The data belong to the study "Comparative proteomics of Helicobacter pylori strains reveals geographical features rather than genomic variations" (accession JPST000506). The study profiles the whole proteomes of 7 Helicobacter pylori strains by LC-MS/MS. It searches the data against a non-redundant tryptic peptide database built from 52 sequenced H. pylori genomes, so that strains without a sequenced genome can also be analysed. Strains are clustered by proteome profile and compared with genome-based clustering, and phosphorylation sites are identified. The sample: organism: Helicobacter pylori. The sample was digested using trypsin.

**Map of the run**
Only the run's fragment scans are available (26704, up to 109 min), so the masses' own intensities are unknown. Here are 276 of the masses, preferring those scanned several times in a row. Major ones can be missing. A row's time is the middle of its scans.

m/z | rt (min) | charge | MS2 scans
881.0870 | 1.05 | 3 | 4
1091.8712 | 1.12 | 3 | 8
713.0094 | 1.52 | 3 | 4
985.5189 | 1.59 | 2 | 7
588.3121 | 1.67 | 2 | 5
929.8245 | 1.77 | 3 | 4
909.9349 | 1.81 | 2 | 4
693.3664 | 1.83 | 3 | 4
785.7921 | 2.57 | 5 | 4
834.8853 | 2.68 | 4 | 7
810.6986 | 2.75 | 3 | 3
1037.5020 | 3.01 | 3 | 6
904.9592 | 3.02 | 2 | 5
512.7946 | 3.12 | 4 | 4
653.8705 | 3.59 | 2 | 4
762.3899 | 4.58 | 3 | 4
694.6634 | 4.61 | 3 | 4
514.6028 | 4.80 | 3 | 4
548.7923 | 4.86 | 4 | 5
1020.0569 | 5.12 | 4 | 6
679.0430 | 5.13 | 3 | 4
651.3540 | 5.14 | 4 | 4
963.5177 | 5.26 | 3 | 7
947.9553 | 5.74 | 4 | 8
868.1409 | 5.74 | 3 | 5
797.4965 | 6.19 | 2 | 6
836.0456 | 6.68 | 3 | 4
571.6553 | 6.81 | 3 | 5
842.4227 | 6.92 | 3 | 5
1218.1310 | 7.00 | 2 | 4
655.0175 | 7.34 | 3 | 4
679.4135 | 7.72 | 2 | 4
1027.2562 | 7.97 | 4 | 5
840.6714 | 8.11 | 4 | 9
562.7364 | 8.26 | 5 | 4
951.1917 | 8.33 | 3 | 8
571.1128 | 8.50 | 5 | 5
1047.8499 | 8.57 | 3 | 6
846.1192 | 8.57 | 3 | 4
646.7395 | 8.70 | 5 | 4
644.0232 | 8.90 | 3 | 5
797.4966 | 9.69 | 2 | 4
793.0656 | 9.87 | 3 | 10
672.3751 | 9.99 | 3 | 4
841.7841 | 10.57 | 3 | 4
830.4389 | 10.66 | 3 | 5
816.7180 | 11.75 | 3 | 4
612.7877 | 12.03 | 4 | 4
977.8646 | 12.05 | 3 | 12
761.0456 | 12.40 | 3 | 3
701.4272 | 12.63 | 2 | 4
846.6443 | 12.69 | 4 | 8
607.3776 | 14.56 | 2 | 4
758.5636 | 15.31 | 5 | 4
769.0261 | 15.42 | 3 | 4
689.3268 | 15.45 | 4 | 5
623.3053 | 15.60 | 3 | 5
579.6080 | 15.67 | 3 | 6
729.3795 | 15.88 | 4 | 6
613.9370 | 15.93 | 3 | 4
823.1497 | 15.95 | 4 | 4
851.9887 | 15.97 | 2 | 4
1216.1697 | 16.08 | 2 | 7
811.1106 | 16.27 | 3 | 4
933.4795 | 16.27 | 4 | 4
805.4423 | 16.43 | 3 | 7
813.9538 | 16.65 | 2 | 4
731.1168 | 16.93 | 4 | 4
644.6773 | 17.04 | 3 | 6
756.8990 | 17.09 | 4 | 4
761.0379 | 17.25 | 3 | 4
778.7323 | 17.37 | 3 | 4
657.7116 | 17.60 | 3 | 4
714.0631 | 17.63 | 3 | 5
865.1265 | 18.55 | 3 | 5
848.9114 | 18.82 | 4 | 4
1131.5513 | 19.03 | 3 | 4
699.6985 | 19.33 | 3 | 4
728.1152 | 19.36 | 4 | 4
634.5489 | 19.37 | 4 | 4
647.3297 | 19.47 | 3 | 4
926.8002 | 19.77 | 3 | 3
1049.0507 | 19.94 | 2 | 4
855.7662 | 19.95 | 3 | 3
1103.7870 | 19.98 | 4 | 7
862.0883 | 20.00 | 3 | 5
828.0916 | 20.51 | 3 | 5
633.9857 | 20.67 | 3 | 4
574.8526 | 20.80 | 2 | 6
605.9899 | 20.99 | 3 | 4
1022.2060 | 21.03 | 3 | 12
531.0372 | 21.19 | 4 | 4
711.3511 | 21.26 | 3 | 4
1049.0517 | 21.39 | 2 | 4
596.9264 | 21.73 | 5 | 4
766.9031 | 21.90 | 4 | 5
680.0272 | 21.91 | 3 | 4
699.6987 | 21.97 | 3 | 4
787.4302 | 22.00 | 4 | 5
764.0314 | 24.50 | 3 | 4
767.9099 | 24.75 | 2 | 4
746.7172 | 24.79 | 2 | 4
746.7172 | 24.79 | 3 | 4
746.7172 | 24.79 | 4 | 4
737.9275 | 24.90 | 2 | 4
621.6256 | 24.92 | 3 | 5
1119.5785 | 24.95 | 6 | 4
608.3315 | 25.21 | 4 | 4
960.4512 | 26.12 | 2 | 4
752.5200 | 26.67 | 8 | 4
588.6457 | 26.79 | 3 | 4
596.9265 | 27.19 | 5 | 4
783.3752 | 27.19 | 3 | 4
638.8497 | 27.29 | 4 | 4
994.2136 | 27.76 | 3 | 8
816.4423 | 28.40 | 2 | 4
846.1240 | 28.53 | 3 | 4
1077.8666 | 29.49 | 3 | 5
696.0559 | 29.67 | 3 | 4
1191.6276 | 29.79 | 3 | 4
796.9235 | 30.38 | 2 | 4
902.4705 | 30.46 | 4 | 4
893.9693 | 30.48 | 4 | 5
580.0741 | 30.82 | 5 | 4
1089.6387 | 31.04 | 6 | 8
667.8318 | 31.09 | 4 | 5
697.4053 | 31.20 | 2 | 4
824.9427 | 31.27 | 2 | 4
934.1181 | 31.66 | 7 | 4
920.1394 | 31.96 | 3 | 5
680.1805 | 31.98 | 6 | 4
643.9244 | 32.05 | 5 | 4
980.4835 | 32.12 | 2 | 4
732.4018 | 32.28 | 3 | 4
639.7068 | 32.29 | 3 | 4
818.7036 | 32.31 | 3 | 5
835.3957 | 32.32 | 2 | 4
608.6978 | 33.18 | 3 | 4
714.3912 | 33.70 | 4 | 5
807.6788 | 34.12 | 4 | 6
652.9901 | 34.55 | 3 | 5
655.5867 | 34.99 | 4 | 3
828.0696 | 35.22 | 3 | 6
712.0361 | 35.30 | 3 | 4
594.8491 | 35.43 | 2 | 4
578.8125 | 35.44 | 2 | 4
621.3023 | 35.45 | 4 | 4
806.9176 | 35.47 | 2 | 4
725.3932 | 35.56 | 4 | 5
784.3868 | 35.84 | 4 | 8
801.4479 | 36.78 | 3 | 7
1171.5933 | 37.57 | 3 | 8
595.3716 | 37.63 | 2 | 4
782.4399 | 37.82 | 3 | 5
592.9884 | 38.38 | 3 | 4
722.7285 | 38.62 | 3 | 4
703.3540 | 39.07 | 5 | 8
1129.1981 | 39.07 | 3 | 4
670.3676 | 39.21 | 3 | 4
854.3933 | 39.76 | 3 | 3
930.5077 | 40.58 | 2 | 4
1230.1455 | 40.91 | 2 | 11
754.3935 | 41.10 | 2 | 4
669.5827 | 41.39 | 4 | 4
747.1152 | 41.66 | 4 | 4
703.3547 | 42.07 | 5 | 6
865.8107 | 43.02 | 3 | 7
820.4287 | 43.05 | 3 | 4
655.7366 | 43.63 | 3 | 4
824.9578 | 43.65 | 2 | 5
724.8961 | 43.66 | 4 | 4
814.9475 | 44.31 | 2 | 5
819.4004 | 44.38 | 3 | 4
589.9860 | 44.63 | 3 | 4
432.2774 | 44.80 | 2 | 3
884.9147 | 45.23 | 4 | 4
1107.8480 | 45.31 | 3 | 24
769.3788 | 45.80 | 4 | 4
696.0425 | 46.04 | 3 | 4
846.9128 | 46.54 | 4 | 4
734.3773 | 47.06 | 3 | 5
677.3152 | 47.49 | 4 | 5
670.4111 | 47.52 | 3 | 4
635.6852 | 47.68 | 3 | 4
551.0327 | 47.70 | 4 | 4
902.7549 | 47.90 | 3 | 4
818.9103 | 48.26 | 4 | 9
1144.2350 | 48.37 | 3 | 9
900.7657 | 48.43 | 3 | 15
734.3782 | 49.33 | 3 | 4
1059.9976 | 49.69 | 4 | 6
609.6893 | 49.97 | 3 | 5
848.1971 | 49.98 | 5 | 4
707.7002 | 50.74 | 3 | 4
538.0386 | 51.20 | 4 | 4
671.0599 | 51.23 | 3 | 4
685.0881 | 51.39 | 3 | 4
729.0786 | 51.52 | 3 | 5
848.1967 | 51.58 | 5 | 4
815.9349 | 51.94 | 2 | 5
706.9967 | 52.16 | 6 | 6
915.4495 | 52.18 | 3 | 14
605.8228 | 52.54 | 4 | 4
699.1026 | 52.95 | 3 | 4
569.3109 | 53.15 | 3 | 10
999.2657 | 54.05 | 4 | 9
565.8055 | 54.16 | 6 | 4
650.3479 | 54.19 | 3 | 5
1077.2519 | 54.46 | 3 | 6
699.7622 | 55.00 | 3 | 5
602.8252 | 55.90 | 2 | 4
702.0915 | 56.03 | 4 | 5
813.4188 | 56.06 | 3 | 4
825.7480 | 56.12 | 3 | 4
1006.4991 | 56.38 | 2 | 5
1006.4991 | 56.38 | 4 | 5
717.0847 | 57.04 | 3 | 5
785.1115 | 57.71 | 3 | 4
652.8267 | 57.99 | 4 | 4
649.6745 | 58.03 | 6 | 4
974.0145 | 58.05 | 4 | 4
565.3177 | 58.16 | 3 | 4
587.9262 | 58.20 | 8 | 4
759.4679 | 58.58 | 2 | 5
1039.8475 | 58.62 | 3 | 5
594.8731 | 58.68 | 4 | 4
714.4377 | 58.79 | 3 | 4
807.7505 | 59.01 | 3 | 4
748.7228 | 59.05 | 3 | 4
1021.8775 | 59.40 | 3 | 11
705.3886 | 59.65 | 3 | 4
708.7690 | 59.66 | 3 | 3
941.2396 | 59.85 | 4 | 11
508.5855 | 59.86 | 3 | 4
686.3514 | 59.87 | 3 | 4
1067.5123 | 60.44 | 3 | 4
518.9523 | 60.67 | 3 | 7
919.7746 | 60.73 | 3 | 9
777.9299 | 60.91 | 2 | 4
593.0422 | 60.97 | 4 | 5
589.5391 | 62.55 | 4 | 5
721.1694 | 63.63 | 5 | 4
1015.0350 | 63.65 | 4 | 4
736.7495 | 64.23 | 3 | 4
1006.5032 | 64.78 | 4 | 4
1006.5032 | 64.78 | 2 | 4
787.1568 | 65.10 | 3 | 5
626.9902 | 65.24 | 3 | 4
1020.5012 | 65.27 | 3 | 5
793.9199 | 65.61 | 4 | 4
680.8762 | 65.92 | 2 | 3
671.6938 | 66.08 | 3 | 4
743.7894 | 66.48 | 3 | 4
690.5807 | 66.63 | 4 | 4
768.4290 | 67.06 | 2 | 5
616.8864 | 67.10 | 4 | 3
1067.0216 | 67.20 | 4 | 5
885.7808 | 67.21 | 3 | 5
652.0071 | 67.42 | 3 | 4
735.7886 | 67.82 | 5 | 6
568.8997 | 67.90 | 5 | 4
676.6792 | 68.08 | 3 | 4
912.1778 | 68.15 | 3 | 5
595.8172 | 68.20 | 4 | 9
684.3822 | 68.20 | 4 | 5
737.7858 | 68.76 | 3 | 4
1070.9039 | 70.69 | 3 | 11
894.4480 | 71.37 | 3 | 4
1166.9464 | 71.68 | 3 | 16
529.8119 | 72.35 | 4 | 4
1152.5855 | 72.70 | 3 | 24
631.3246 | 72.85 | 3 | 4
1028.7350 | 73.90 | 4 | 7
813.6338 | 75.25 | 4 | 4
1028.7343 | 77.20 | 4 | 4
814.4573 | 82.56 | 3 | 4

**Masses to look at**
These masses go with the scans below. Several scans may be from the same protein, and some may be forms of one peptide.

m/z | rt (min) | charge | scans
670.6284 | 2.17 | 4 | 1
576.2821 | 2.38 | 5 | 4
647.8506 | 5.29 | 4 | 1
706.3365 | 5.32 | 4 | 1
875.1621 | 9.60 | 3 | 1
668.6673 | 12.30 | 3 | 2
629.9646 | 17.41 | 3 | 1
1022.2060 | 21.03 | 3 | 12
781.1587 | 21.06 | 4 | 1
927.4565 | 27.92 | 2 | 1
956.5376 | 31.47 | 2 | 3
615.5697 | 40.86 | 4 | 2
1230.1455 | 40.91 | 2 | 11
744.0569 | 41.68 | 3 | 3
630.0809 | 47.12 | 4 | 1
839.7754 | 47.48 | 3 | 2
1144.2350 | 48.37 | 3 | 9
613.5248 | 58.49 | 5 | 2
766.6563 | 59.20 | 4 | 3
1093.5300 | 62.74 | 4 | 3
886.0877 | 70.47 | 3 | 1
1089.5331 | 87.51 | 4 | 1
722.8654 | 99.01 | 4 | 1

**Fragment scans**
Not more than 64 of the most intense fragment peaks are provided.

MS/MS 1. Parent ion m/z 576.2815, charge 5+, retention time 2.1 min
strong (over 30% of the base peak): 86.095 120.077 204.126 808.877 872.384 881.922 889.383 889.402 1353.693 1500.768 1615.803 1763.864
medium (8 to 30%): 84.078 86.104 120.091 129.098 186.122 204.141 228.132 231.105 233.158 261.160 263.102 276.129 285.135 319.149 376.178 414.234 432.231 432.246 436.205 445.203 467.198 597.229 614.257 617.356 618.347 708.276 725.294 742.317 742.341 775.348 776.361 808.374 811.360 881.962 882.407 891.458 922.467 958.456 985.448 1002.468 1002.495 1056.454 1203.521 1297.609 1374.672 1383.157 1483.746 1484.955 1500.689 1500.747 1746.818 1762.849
Peak annotations: 432.246: y4; 617.356: y6 +GK; 1353.693: y12; 1500.747: y13 +F; 1615.803: y14 +D; 808.374: y14^2; 1762.849: y15 +F; 881.922: y15^2; 228.132: b2 +IN; 1002.468: b8; 186.122: y2-18; 414.234: y4-18; 1483.746: y13-17; 985.448: b8-17; 467.198: int NNTH; 86.095: imm. L/I
Candidates, best first:
1. INNTHFQFLFDFGMRMNFGKLDGK [0.90]
Protein: Outer membrane protein (BIZ48_06495, A0A1Q9JCE7)

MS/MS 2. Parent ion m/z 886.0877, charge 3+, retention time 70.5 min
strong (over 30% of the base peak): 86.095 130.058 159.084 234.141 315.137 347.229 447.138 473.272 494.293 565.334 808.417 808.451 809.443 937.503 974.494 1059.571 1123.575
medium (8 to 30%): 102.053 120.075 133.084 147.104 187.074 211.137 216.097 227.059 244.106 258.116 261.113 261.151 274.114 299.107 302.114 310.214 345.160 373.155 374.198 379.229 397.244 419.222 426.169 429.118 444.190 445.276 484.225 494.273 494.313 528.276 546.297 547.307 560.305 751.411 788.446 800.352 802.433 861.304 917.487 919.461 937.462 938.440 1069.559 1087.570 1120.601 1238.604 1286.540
Peak annotations: 234.141: y2 +SK; 347.229: y3 +L; 494.293: y4 +F; 565.334: y5 +A; 751.411: y6 +W; 808.451: y7 +G; 937.462: y8 +E; 1123.575: y9 +W; 1238.604: y10 +D; 473.272: b4; 560.305: b5 +S; 802.433: b7 +IE; 974.494: b9 +DG; 1087.570: b10 +L; 919.461: y8-18; 1069.559: b10-18; 1059.571: a10; 310.214: int PIV; 397.244: int PIVS; 444.190: int EGWA; 447.138: int SEDD; 86.095: imm. L/I; 102.053: imm. E
Candidates, best first:
1. YPIVSIEDGLSEDDWEGWAFLSK [0.99]
Protein: Enolase (eno, P48285)

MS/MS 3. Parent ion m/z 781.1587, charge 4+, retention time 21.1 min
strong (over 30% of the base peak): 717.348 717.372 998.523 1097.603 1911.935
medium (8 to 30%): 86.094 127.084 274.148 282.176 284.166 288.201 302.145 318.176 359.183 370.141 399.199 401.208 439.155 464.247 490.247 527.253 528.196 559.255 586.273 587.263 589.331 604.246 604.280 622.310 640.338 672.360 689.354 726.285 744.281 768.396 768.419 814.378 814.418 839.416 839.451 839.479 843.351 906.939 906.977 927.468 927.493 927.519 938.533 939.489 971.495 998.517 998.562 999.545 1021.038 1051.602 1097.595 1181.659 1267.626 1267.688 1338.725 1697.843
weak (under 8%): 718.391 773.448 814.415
Peak annotations: 284.166: y2 +HK; 399.199: y3 +D; 527.253: y4 +Q; 640.338: y5 +L; 768.396: y7 +GA; 839.451: y8 +A; 1051.602: y10 +IV; 1267.688: y12 +SE; 1338.725: y13 +A; 1697.843: y18; 1097.595: y23^2; 998.523: y30^3; 86.094: imm. L/I
Candidates, best first:
1. [+57.0215]-APYTDLPIAVLVNGGSASASEIVAGALQDHK [0.35]
2. anything else [0.65]
Protein: PDZ domain-containing protein (F7218_02155, A0A7K1NZ75) (or a close relative), if the peptide is right

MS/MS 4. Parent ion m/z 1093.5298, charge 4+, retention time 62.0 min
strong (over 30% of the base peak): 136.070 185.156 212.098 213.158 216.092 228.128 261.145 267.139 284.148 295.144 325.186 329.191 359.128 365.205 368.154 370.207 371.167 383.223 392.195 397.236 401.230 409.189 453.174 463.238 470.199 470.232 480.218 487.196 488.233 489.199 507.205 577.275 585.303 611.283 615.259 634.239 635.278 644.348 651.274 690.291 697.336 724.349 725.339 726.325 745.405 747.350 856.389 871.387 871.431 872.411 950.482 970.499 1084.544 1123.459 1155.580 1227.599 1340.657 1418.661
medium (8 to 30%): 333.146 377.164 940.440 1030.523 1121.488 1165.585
Peak annotations: 392.195: y3 +MNK; 463.238: y4 +A; 577.275: y5 +N; 724.349: y6 +F; 871.431: y7 +F; 970.499: y8 +V; 1084.544: y9 +N; 1155.580: y10 +A; 1340.657: y12 +NA; 213.158: b2 +VL; 383.223: b4-18; 409.189: int FFN; 615.259: int PNM[+15.9949]QQ
Candidates, best first:
1. VLSTIGSQTNYGTNTNFPNM[+15.9949]QQQLTYLNAANVFFNAMNK [0.60]
2. anything else [0.40]
Protein: Outer membrane protein (BIZ48_06495, A0A1Q9JCE7), if the peptide is right

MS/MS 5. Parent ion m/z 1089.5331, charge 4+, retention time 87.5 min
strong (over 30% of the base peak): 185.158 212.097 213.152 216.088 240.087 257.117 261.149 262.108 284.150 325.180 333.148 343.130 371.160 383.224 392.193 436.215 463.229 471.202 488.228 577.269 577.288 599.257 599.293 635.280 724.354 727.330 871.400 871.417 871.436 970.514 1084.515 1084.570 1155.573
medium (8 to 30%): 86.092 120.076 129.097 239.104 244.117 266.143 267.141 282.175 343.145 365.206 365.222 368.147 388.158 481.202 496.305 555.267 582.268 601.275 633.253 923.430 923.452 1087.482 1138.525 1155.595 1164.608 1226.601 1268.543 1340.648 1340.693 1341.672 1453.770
Peak annotations: 392.193: y3 +MNK; 463.229: y4 +A; 577.269: y5 +N; 724.354: y6 +F; 871.417: y7 +F; 436.215: y7^2; 1084.515: y9 +NV; 1155.573: y10 +A; 1226.601: y11 +A; 1340.648: y12 +N; 1164.608: b11; 1138.525: y10-17; 383.224: b4-18; 496.305: b5-18; 343.145: int PNM; 471.202: int PNMQ
Candidates, best first:
1. VLSTIGSQTNYGTNTNFPNMQQQLTYLNAANVFFNAMNK [0.90]
Protein: Outer membrane protein (BIZ48_06495, A0A1Q9JCE7)

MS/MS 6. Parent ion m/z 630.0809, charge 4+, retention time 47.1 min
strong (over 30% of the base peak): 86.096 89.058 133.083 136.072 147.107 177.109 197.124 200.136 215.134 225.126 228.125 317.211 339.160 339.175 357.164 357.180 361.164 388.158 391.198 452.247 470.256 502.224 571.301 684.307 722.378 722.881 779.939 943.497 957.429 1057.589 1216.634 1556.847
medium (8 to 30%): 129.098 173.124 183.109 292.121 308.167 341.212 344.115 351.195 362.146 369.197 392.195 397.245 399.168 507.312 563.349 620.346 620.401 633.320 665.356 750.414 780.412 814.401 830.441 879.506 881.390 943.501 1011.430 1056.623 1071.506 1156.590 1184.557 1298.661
Peak annotations: 563.349: y5; 943.501: y8 +H[+57.0215]EG; 1216.634: y10 +C[+57.0215]L; 665.356: y11^2 +L; 722.378: y12^2 +N; 1556.847: y13 +L; 357.180: b3 +EIN; 470.256: b4 +L; 633.320: b5 +Y; 200.136: y4-17^2; 225.126: b2-18; 339.160: b3-18; 452.247: b4-18; 943.497: b8-18; 391.198: int NLY; 86.096: imm. L/I
Candidates, best first:
1. EINLYQSLLNLC[+57.0215]LH[+57.0215]EGFVGIK [0.25]
2. EINLYQSLLNLC[+57.0215]LHE[+57.0215]GFVGIK [0.10]
3. anything else [0.65]
Too few site-determining ions to place the modification firmly.
Protein: Hemolysin (F7218_05725, A0A1Q2RUL0), if the peptide is right

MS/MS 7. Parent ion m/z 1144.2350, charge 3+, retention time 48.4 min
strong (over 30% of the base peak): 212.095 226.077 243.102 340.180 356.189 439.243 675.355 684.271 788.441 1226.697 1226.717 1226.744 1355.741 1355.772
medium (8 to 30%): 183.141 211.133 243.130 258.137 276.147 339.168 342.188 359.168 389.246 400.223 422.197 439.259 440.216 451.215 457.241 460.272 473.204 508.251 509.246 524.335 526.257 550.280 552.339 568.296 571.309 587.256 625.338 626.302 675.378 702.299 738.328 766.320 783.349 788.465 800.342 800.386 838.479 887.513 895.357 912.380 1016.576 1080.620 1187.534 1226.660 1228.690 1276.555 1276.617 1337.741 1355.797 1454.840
Peak annotations: 389.246: y3 +IEK; 460.272: y4 +A; 675.378: y6 +SQ; 788.441: y7 +I; 887.513: y8 +V; 1016.576: y9 +E; 1226.697: y11 +PL; 1355.741: y12 +E; 356.189: b3 +NQL; 457.241: b4 +T; 571.309: y5-17; 1337.741: y12-18; 339.168: b3-17; 440.216: b4-17; 526.257: b5-18; 625.338: b6-18; 1187.534: b12-18; 552.339: int PLEVI; 587.256: int PNFNN
Candidates, best first:
1. NQLTSVGDEGGFAPNFNNNVEPLEVISQAIEK [0.90]
Protein: a variant or close relative of Enolase (eno, P48285)

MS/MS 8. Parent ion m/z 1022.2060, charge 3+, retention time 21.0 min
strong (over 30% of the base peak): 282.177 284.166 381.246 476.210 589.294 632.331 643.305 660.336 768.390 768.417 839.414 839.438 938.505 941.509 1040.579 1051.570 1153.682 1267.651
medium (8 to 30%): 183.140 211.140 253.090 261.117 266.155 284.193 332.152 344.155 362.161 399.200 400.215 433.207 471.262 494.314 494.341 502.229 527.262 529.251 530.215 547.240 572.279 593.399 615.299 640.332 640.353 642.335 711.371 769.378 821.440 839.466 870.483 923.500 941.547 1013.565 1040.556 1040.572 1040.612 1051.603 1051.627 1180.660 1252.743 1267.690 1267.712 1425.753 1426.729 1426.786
Peak annotations: 284.166: y2 +HK; 399.200: y3 +D; 527.262: y4 +Q; 640.332: y5 +L; 711.371: y6 +A; 768.390: y7 +G; 839.438: y8 +A; 938.505: y9 +V; 1051.603: y10 +I; 1267.651: y12 +SE; 1425.753: y14 +SA; 433.207: b4; 547.240: b5 +N; 660.336: b6 +L; 870.483: b8 +PI; 941.509: b9 +A; 1040.579: b10 +V; 1153.682: b11 +L; 1252.743: b12 +V; 821.440: y8-18; 529.251: b5-18; 530.215: b5-17; 642.335: b6-18; 643.305: b6-17; 923.500: b9-18; 589.294: int PYTNL; 593.399: int PIAVLV
Candidates, best first:
1. APYTNLPIAVLVNGGSASASEIVAGALQDHK with an M+1 precursor [0.90]
Protein: PDZ domain-containing protein (F7218_02155, A0A7K1NZ75)

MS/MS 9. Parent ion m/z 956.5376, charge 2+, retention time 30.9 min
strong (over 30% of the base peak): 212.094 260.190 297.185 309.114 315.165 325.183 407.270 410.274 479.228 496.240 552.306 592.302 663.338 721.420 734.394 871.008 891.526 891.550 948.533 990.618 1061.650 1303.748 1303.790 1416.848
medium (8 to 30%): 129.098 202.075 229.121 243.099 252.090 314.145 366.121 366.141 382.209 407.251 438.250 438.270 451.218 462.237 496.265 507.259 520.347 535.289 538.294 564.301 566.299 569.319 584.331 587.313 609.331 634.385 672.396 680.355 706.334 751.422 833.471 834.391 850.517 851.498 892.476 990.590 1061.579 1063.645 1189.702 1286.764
Peak annotations: 407.270: y3 +FIK; 520.347: y4 +L; 634.385: y5 +N; 721.420: y6 +S; 891.526: y8 +GL; 990.590: y9 +V; 1061.650: y10 +A; 1189.702: y11 +Q; 1303.748: y12 +N; 1416.848: y13 +L; 871.008: y17^2; 609.331: b7; 309.114: b4-17; 366.141: b5-17; 479.228: b6-17; 592.302: b7-17; 314.145: int NQA; 315.165: int LSN; 438.270: int PGGLL; 462.237: int SNLF
Candidates, best first:
1. GNPGGLLNQAVGLSNLFIK [0.99]
Protein: PDZ domain-containing protein (F7218_02155, A0A7K1NZ75)

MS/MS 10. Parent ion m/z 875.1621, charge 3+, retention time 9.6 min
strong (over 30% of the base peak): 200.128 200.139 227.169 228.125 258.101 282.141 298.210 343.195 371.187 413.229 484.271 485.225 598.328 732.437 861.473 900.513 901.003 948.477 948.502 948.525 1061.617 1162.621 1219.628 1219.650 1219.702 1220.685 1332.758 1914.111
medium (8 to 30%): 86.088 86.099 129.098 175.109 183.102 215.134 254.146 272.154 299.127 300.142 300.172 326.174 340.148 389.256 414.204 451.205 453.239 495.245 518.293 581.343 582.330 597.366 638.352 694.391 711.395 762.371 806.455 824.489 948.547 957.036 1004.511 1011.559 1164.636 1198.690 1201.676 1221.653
Peak annotations: 389.256: y3 +TIR; 518.293: y4 +E; 732.437: y6 +TL; 861.473: y7 +E; 948.502: y8 +S; 1162.621: y10 +TI; 1219.650: y11 +G; 1332.758: y12 +I; 900.513: y16^2; 957.036: y17^2 +I; 1198.690: y22^2; 414.204: b4; 598.328: b6 +AI; 711.395: b7 +L; 824.489: b8 +I; 948.525: y17-17^2; 1061.617: y19-17^2; 282.141: b3-17; 694.391: b7-17; 200.139: a2; 86.099: imm. L/I
Candidates, best first:
1. NIAN[+0.9840]AILIKPNQIGTISETLETIR [0.85]
2. N[+0.9840]IANAILIKPNQIGTISETLETIR [0.10]
Too few site-determining ions to place the modification firmly.
Protein: a variant or close relative of Enolase (eno, P48285)

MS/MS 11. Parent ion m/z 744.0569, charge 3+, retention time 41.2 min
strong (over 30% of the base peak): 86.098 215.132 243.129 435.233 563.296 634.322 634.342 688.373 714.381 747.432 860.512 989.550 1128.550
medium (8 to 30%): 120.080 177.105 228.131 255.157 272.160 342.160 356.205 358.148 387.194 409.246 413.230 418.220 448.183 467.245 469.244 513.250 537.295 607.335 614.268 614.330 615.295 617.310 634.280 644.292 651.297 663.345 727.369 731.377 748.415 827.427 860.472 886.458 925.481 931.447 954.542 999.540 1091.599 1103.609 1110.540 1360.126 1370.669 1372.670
Peak annotations: 435.233: y3 +YPR; 563.296: y4 +Q; 634.322: y5 +A; 860.512: y7 +IL; 989.550: y8 +E; 1128.550: b10; 1370.669: b12 +IE; 617.310: y5-17; 607.335: y10-18^2; 467.245: b4-18; 1110.540: b10-18; 272.160: int IGT; 86.098: imm. L/I
Candidates, best first:
1. ELLEEIGTNEIEILAQYPR [0.90]
Protein: RNA pyrophosphohydrolase (rppH, A0AAE7TRN8)

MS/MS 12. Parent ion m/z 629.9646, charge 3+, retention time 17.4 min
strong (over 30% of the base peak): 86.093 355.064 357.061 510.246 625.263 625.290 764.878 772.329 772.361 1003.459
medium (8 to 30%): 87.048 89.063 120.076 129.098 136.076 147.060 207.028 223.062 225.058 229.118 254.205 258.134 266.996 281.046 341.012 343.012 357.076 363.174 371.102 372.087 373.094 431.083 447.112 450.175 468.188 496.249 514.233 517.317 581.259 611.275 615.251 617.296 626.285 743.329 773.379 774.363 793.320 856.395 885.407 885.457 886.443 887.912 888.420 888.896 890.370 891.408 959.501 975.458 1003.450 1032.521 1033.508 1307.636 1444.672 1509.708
Peak annotations: 363.174: y3 +GMR; 510.246: y4 +F; 772.329: y6 +FD; 1307.636: y10; 1444.672: y11 +H; 773.379: y12^2 +T; 887.912: y14^2 +N[+0.9840]N; 229.118: b2 +IN[+0.9840]; 581.259: b5 +NTH; 856.395: b7 +FQ; 1003.459: b8 +F; 975.458: a8; 86.093: imm. L/I; 888.420: y14^2 M+1
Candidates, best first:
1. IN[+0.9840]NTHFQFLFDFGMR [0.95]
Protein: Outer membrane protein (BIZ48_06495, A0A1Q9JCE7)

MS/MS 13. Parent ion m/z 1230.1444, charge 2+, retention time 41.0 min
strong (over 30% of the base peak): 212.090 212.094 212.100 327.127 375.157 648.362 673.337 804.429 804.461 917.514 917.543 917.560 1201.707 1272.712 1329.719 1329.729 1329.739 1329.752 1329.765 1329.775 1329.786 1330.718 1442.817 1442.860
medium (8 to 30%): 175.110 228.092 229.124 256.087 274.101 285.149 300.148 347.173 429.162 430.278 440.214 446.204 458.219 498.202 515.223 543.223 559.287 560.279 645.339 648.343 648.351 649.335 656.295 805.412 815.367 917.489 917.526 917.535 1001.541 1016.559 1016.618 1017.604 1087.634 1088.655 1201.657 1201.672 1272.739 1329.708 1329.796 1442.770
Peak annotations: 430.278: y4; 648.351: y6 +SM; 917.526: y9 +LGV; 1087.634: y11 +AV; 1201.672: y12 +N; 1272.712: y13 +A; 1329.729: y14 +G; 1442.817: y15 +L; 1001.541: y20^2; 440.214: b5-18; 274.101: int DGT; 446.204: int PNYA
Candidates, best first:
1. ALDGTPNYANLGANAVLGVSMALAR [0.90]
Protein: Enolase (eno, P48285)

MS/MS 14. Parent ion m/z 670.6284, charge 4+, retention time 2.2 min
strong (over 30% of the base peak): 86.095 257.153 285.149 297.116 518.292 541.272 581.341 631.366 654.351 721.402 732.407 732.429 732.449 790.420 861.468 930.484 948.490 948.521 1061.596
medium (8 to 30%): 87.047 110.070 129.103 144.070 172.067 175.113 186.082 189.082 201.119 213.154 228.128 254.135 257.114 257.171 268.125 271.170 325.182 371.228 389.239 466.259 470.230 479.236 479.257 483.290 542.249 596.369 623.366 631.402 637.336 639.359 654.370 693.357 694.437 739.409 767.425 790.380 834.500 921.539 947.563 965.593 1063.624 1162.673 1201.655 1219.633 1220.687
Peak annotations: 518.292: y4; 631.366: y5 +L; 732.429: y6 +T; 861.468: y7 +E; 948.490: y8 +S; 1061.596: y9 +I; 1219.633: y11 +GT; 1162.673: y21^2; 470.230: b4; 541.272: b5 +A; 654.351: b6 +I; 930.484: y8-18; 1201.655: y11-18; 948.521: y17-17^2; 268.125: b2-17; 637.336: b6-17; 86.095: imm. L/I
Candidates, best first:
1. [+57.0215]-NIANAILIKPNQIGTISETLETIR [0.35]
2. anything else [0.65]
Protein: a variant or close relative of Enolase (eno, P48285), if the peptide is right

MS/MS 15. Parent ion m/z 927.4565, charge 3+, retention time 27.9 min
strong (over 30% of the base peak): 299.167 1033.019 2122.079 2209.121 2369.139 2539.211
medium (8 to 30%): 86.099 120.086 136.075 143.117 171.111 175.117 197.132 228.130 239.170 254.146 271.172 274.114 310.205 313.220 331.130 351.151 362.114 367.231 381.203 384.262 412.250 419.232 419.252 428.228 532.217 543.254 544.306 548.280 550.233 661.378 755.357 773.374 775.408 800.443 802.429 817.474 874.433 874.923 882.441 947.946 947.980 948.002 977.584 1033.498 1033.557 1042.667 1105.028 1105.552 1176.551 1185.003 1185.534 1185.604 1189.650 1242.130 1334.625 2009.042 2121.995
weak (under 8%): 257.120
Peak annotations: 175.117: y1 +R; 548.280: y4 +EML; 661.378: y5 +I; 817.474: y6 +R; 1334.625: y10; 874.433: y14^2; 947.946: y15^2 +F; 1033.019: y17^2 +GI; 2122.079: y18 +G; 1105.028: y19^2 +S; 2369.139: y20 +C[+57.0215]; 2539.211: y22 +GL; 299.167: b4; 412.250: b5 +L; 773.374: b9; 1033.498: b11 +IF; 271.172: y2-17; 800.443: y6-17; 1176.551: y20-17^2; 755.357: b9-18; 1185.604: b13-18; 384.262: a5; 143.117: int GL-28; 171.111: int GL; 362.114: int C[+57.0215]SGG; 86.099: imm. L/I
Candidates, best first:
1. AGLGLC[+57.0215]SGGIFGLNESWEDRIEMLR [0.99]
Protein: Biotin synthase (bioB, O25956)

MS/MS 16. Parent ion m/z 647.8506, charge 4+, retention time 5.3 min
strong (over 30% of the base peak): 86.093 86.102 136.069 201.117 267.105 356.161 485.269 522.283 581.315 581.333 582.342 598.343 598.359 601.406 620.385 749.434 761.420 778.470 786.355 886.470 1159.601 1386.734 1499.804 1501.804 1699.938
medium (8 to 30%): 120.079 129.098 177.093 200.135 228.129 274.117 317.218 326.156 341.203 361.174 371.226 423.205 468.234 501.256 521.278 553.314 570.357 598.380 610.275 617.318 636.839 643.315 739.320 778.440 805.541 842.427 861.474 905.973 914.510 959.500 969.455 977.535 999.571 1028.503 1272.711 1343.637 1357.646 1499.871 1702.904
Peak annotations: 317.218: y3 +GIK; 620.385: y6 +GFV; 749.434: y7 +E; 886.470: y8 +H; 999.571: y9 +L; 1159.601: y10 +C[+57.0215]; 636.839: y11^2 +L; 1386.734: y12 +N; 1499.804: y13 +L; 1699.938: y15 +SL; 914.510: y16^2 +Q; 371.226: b3 +KEI; 485.269: b4 +N; 598.359: b5 +L; 761.420: b6 +Y; 1702.904: b14; 200.135: y4-17^2; 905.973: y16-17^2; 581.333: b5-17; 959.500: b8-17; 120.079: imm. F
Candidates, best first:
1. KEINLYQSLLNLC[+57.0215]LHEGFVGIK [0.99]
Protein: Hemolysin (F7218_05725, A0A1Q2RUL0)

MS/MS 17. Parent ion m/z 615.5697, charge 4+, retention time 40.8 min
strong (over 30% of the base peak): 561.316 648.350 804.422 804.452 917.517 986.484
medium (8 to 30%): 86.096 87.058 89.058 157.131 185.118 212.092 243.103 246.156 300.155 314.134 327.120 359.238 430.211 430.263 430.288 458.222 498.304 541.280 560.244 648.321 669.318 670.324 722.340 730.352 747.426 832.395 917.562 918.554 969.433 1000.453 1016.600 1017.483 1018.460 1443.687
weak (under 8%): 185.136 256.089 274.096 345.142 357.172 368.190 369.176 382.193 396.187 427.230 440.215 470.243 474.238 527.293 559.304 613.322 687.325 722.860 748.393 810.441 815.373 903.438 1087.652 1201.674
The same neutral mass as scan 13, at another charge and at about the same time. Recurring here: scan 13's y6, y9 and y12.
Peak annotations: 246.156: y2 +AR; 359.238: y3 +L; 561.316: y5 +MA; 648.350: y6 +S; 747.426: y7 +V; 804.452: y8 +G; 917.517: y9 +L; 1016.600: y10 +V; 1201.674: y12 +NA; 300.155: b3 +ALD; 357.172: b4 +G; 458.222: b5 +T; 669.318: b7 +PN; 832.395: b8 +Y; 903.438: b9 +A; 1017.483: b10 +N; 1443.687: b15; 440.215: b5-18; 815.373: b8-17; 1000.453: b10-17; 157.131: a2; 560.244: int PNYAN; 86.096: imm. L/I
Candidates, best first:
1. ALDGTPNYANLGANAVLGVSMALAR [0.99]
Protein: Enolase (eno, P48285)

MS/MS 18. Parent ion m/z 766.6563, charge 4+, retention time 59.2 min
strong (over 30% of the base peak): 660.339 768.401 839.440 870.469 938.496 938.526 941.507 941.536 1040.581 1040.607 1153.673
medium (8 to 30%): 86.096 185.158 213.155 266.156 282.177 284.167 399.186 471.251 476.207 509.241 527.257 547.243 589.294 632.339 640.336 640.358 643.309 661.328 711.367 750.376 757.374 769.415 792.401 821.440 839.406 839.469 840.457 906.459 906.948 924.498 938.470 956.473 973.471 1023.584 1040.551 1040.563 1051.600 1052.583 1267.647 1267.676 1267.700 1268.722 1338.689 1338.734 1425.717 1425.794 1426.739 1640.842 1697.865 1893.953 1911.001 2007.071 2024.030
Peak annotations: 284.167: y2 +HK; 527.257: y4 +QD; 640.336: y5 +L; 711.367: y6 +A; 768.401: y7 +G; 839.440: y8 +A; 938.496: y9 +V; 1051.600: y10 +I; 1267.676: y12 +SE; 1338.689: y13 +A; 1425.717: y14 +S; 792.401: y16^2 +SA; 1640.842: y17 +G; 1697.865: y18 +G; 906.459: y19^2 +N; 2024.030: y21 +LV; 547.243: b5; 660.339: b6 +L; 757.374: b7 +P; 870.469: b8 +I; 941.507: b9 +A; 1040.581: b10 +V; 1153.673: b11 +L; 509.241: y4-18; 750.376: y7-18; 821.440: y8-18; 661.328: y13-17^2; 1893.953: y20-17; 643.309: b6-17; 924.498: b9-17; 632.339: a6; 589.294: int PYTNL; 86.096: imm. L/I
Candidates, best first:
1. APYTNLPIAVLVNGGSASASEIVAGALQDHK [0.99]
Protein: PDZ domain-containing protein (F7218_02155, A0A7K1NZ75)

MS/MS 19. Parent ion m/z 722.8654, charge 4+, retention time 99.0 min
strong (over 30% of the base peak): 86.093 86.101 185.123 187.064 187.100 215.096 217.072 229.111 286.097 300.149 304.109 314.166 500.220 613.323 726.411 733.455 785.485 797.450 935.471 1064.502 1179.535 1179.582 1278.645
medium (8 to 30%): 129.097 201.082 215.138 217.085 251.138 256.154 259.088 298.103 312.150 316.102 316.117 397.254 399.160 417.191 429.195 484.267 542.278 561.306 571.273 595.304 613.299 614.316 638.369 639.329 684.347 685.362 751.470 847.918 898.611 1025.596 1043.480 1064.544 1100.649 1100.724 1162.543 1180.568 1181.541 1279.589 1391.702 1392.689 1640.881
Peak annotations: 397.254: y3 +HLK; 935.471: y7; 639.329: y10^2 +VDK; 429.195: b4; 542.278: b5 +I; 613.323: b6 +A; 726.411: b7 +L; 797.450: b8 +A; 595.304: b6-18
Candidates, best first:
1. LGEEIALALDVASSELVDKNFNYHLK [0.90]
Protein: a variant or close relative of Enolase (eno, P48285)

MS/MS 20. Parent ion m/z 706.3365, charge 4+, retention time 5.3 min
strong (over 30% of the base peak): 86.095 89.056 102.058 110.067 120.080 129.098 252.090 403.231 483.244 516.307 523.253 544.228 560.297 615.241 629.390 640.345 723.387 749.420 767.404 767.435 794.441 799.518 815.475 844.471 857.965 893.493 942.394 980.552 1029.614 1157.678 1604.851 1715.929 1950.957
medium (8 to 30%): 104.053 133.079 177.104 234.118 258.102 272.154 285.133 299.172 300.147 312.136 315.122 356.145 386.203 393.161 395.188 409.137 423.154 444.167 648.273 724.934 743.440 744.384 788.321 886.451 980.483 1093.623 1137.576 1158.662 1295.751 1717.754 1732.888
Peak annotations: 403.231: y4; 516.307: y5 +L; 629.390: y6 +L; 799.518: y8 +GL; 1029.614: y10 +ET; 1604.851: y14; 1732.888: y15 +Q; 1950.957: y17 +SM; 544.228: b5; 386.203: y4-17; 857.965: y15-18^2; 299.172: int LNA; 86.095: imm. L/I; 104.053: imm. M; 120.080: imm. F
Candidates, best first:
1. EGLEN[+0.9840]AQESMQYFHQETGLLLNAAK [0.75]
2. EGLENAQESMQYFHQETGLLLNAAK with an M+1 precursor [0.05]
3. anything else [0.20]
Deamidation and a 13C precursor both add about 1 Da.
Protein: Hemolysin (F7218_05725, A0A1Q2RUL0), if the peptide is right

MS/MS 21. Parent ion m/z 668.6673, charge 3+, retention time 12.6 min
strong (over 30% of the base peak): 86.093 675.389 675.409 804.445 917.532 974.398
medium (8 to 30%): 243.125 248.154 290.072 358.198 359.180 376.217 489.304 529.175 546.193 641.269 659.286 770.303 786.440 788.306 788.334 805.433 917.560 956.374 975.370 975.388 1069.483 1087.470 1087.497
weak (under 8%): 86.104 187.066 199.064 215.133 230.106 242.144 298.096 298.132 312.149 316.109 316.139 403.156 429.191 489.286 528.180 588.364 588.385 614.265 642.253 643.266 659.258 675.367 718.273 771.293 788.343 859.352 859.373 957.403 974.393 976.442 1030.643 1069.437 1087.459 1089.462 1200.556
Peak annotations: 376.217: y3 +QTK; 489.304: y4 +L; 588.364: y5 +V; 675.409: y6 +S; 804.445: y7 +E; 917.532: y8 +I; 546.193: b4; 659.286: b5 +L; 788.334: b6 +E; 859.352: b7 +A; 974.393: b8 +D; 1087.470: b9 +L; 1200.556: b10 +I; 786.440: y7-18; 528.180: b4-18; 529.175: b4-17; 641.269: b5-18; 642.253: b5-17; 770.303: b6-18; 771.293: b6-17; 956.374: b8-18; 1069.483: b9-18
Candidates, best first:
1. QQC[+57.0215]ELEADLIESVLQTK [0.99]
Protein: Phosphate acetyltransferase (F7209_07645, A0ABD6HY55)

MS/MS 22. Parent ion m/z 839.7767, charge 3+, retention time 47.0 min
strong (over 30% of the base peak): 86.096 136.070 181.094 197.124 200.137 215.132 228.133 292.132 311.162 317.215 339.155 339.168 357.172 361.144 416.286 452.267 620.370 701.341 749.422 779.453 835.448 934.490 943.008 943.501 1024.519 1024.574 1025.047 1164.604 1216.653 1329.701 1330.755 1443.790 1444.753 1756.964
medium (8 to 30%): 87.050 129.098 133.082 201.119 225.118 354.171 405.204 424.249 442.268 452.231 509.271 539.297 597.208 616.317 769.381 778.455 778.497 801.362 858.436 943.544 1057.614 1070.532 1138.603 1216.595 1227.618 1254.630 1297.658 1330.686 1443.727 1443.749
Against scan 16, this peptide measures about 71.07 Da lighter. Shared peaks include scan 16's y3, y6 and y7.
Peak annotations: 317.215: y3 +GIK; 416.286: y4 +V; 620.370: y6 +GF; 749.422: y7 +E; 943.501: y8 +H[+57.0215]; 1216.595: y10 +C[+57.0215]L; 1329.701: y11 +L; 1443.749: y12 +N; 835.448: y14^2 +LL; 1756.964: y15 +S; 943.008: y16^2 +Q; 1024.519: y17^2 +Y; 357.172: b3 +EIN; 200.137: y4-17^2; 934.490: y16-17^2; 339.168: b3-18; 1443.727: b12-18; 442.268: int QSLL; 86.096: imm. L/I; 1444.753: y12 M+1
Candidates, best first:
1. EINLYQSLLNLC[+57.0215]LH[+57.0215]EGFVGIK [0.75]
2. anything else [0.25]
Protein: Hemolysin (F7218_05725, A0A1Q2RUL0), if the peptide is right

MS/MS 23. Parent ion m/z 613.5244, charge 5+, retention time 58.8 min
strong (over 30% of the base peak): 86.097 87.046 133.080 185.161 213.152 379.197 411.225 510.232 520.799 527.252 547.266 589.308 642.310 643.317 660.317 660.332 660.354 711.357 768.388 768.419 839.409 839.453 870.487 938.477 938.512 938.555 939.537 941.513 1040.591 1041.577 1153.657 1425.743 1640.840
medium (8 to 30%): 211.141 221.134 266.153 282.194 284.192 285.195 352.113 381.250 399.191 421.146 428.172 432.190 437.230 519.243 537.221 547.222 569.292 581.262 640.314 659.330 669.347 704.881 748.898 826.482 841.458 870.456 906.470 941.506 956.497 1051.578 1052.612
The same neutral mass as scan 18, at another charge and at about the same time. Recurring here: that scan's b11, y4, y7, y8, y9, y10, y14 and y17.
Peak annotations: 399.191: y3 +DHK; 527.252: y4 +Q; 768.388: y7 +GAL; 839.453: y8 +A; 938.512: y9 +V; 1051.578: y10 +I; 1425.743: y14; 748.898: y15^2 +A; 1640.840: y17 +GS; 660.332: b6; 870.487: b8 +PI; 941.506: b9 +A; 1040.591: b10 +V; 1153.657: b11 +L; 510.232: y4-17; 643.317: b6-17; 381.250: int PIAV; 86.097: imm. L/I
Candidates, best first:
1. APYTNLPIAVLVNGGSASASEIVAGALQDHK [0.90]
Protein: PDZ domain-containing protein (F7218_02155, A0A7K1NZ75)

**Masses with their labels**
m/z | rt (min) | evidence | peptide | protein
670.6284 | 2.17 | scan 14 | [+57.0215]-NIANAILIKPNQIGTISETLETIR (only a guess) | a variant or close relative of eno, if the peptide is right
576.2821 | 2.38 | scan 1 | INNTHFQFLFDFGMRMNFGKLDGK | Outer membrane protein (A0A1Q9JCE7)
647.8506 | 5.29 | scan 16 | KEINLYQSLLNLC[+57.0215]LHEGFVGIK | Hemolysin (A0A1Q2RUL0)
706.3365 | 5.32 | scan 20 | EGLEN[+0.9840]AQESMQYFHQETGLLLNAAK (uncertain) | Hemolysin (A0A1Q2RUL0), if the peptide is right
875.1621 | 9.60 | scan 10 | NIAN[+0.9840]AILIKPNQIGTISETLETIR (site uncertain) | a variant or close relative of eno
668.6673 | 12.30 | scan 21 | QQC[+57.0215]ELEADLIESVLQTK | Phosphate acetyltransferase (A0ABD6HY55)
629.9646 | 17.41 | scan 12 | IN[+0.9840]NTHFQFLFDFGMR | Outer membrane protein (A0A1Q9JCE7)
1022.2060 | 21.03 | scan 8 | APYTNLPIAVLVNGGSASASEIVAGALQDHK with an M+1 precursor | PDZ domain-containing protein (A0A7K1NZ75)
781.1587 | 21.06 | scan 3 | [+57.0215]-APYTDLPIAVLVNGGSASASEIVAGALQDHK (only a guess) | PDZ domain-containing protein (A0A7K1NZ75) (or a close relative), if the peptide is right
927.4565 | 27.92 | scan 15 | AGLGLC[+57.0215]SGGIFGLNESWEDRIEMLR | bioB
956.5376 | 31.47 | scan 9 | GNPGGLLNQAVGLSNLFIK | PDZ domain-containing protein (A0A7K1NZ75)
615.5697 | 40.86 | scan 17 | ALDGTPNYANLGANAVLGVSMALAR | eno
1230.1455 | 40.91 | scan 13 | ALDGTPNYANLGANAVLGVSMALAR | eno
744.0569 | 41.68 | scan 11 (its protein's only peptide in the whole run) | ELLEEIGTNEIEILAQYPR | rppH (rests on one peptide)
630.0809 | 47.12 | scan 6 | EINLYQSLLNLC[+57.0215]LH[+57.0215]EGFVGIK (only a guess) | Hemolysin (A0A1Q2RUL0), if the peptide is right
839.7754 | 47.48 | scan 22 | EINLYQSLLNLC[+57.0215]LH[+57.0215]EGFVGIK (uncertain) | Hemolysin (A0A1Q2RUL0), if the peptide is right
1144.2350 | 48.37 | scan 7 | NQLTSVGDEGGFAPNFNNNVEPLEVISQAIEK | a variant or close relative of eno
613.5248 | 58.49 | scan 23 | APYTNLPIAVLVNGGSASASEIVAGALQDHK | PDZ domain-containing protein (A0A7K1NZ75)
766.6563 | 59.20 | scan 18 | APYTNLPIAVLVNGGSASASEIVAGALQDHK | PDZ domain-containing protein (A0A7K1NZ75)
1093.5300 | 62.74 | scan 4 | VLSTIGSQTNYGTNTNFPNM[+15.9949]QQQLTYLNAANVFFNAMNK (uncertain) | Outer membrane protein (A0A1Q9JCE7), if the peptide is right
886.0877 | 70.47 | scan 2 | YPIVSIEDGLSEDDWEGWAFLSK | eno
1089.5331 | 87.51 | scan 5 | VLSTIGSQTNYGTNTNFPNMQQQLTYLNAANVFFNAMNK | Outer membrane protein (A0A1Q9JCE7)
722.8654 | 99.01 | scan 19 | LGEEIALALDVASSELVDKNFNYHLK | a variant or close relative of eno

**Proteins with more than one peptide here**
- Scans 1, 5 and 12: 3 peptides of Outer membrane protein (BIZ48_06495, A0A1Q9JCE7). These scans cover residues 148-186 and 449-472 of its 518 residues. Scan 4 may belong here too.
- Scans 2, 7, 10, 13, 17 and 19: 5 peptides of Enolase (eno, P48285) or of its close relatives. Scan 14 may belong here too.
- Scans 8, 9, 18 and 23: 2 peptides of PDZ domain-containing protein (F7218_02155, A0A7K1NZ75). These scans cover residues 246-264 and 288-318 of its 459 residues. Scan 3 may belong here too.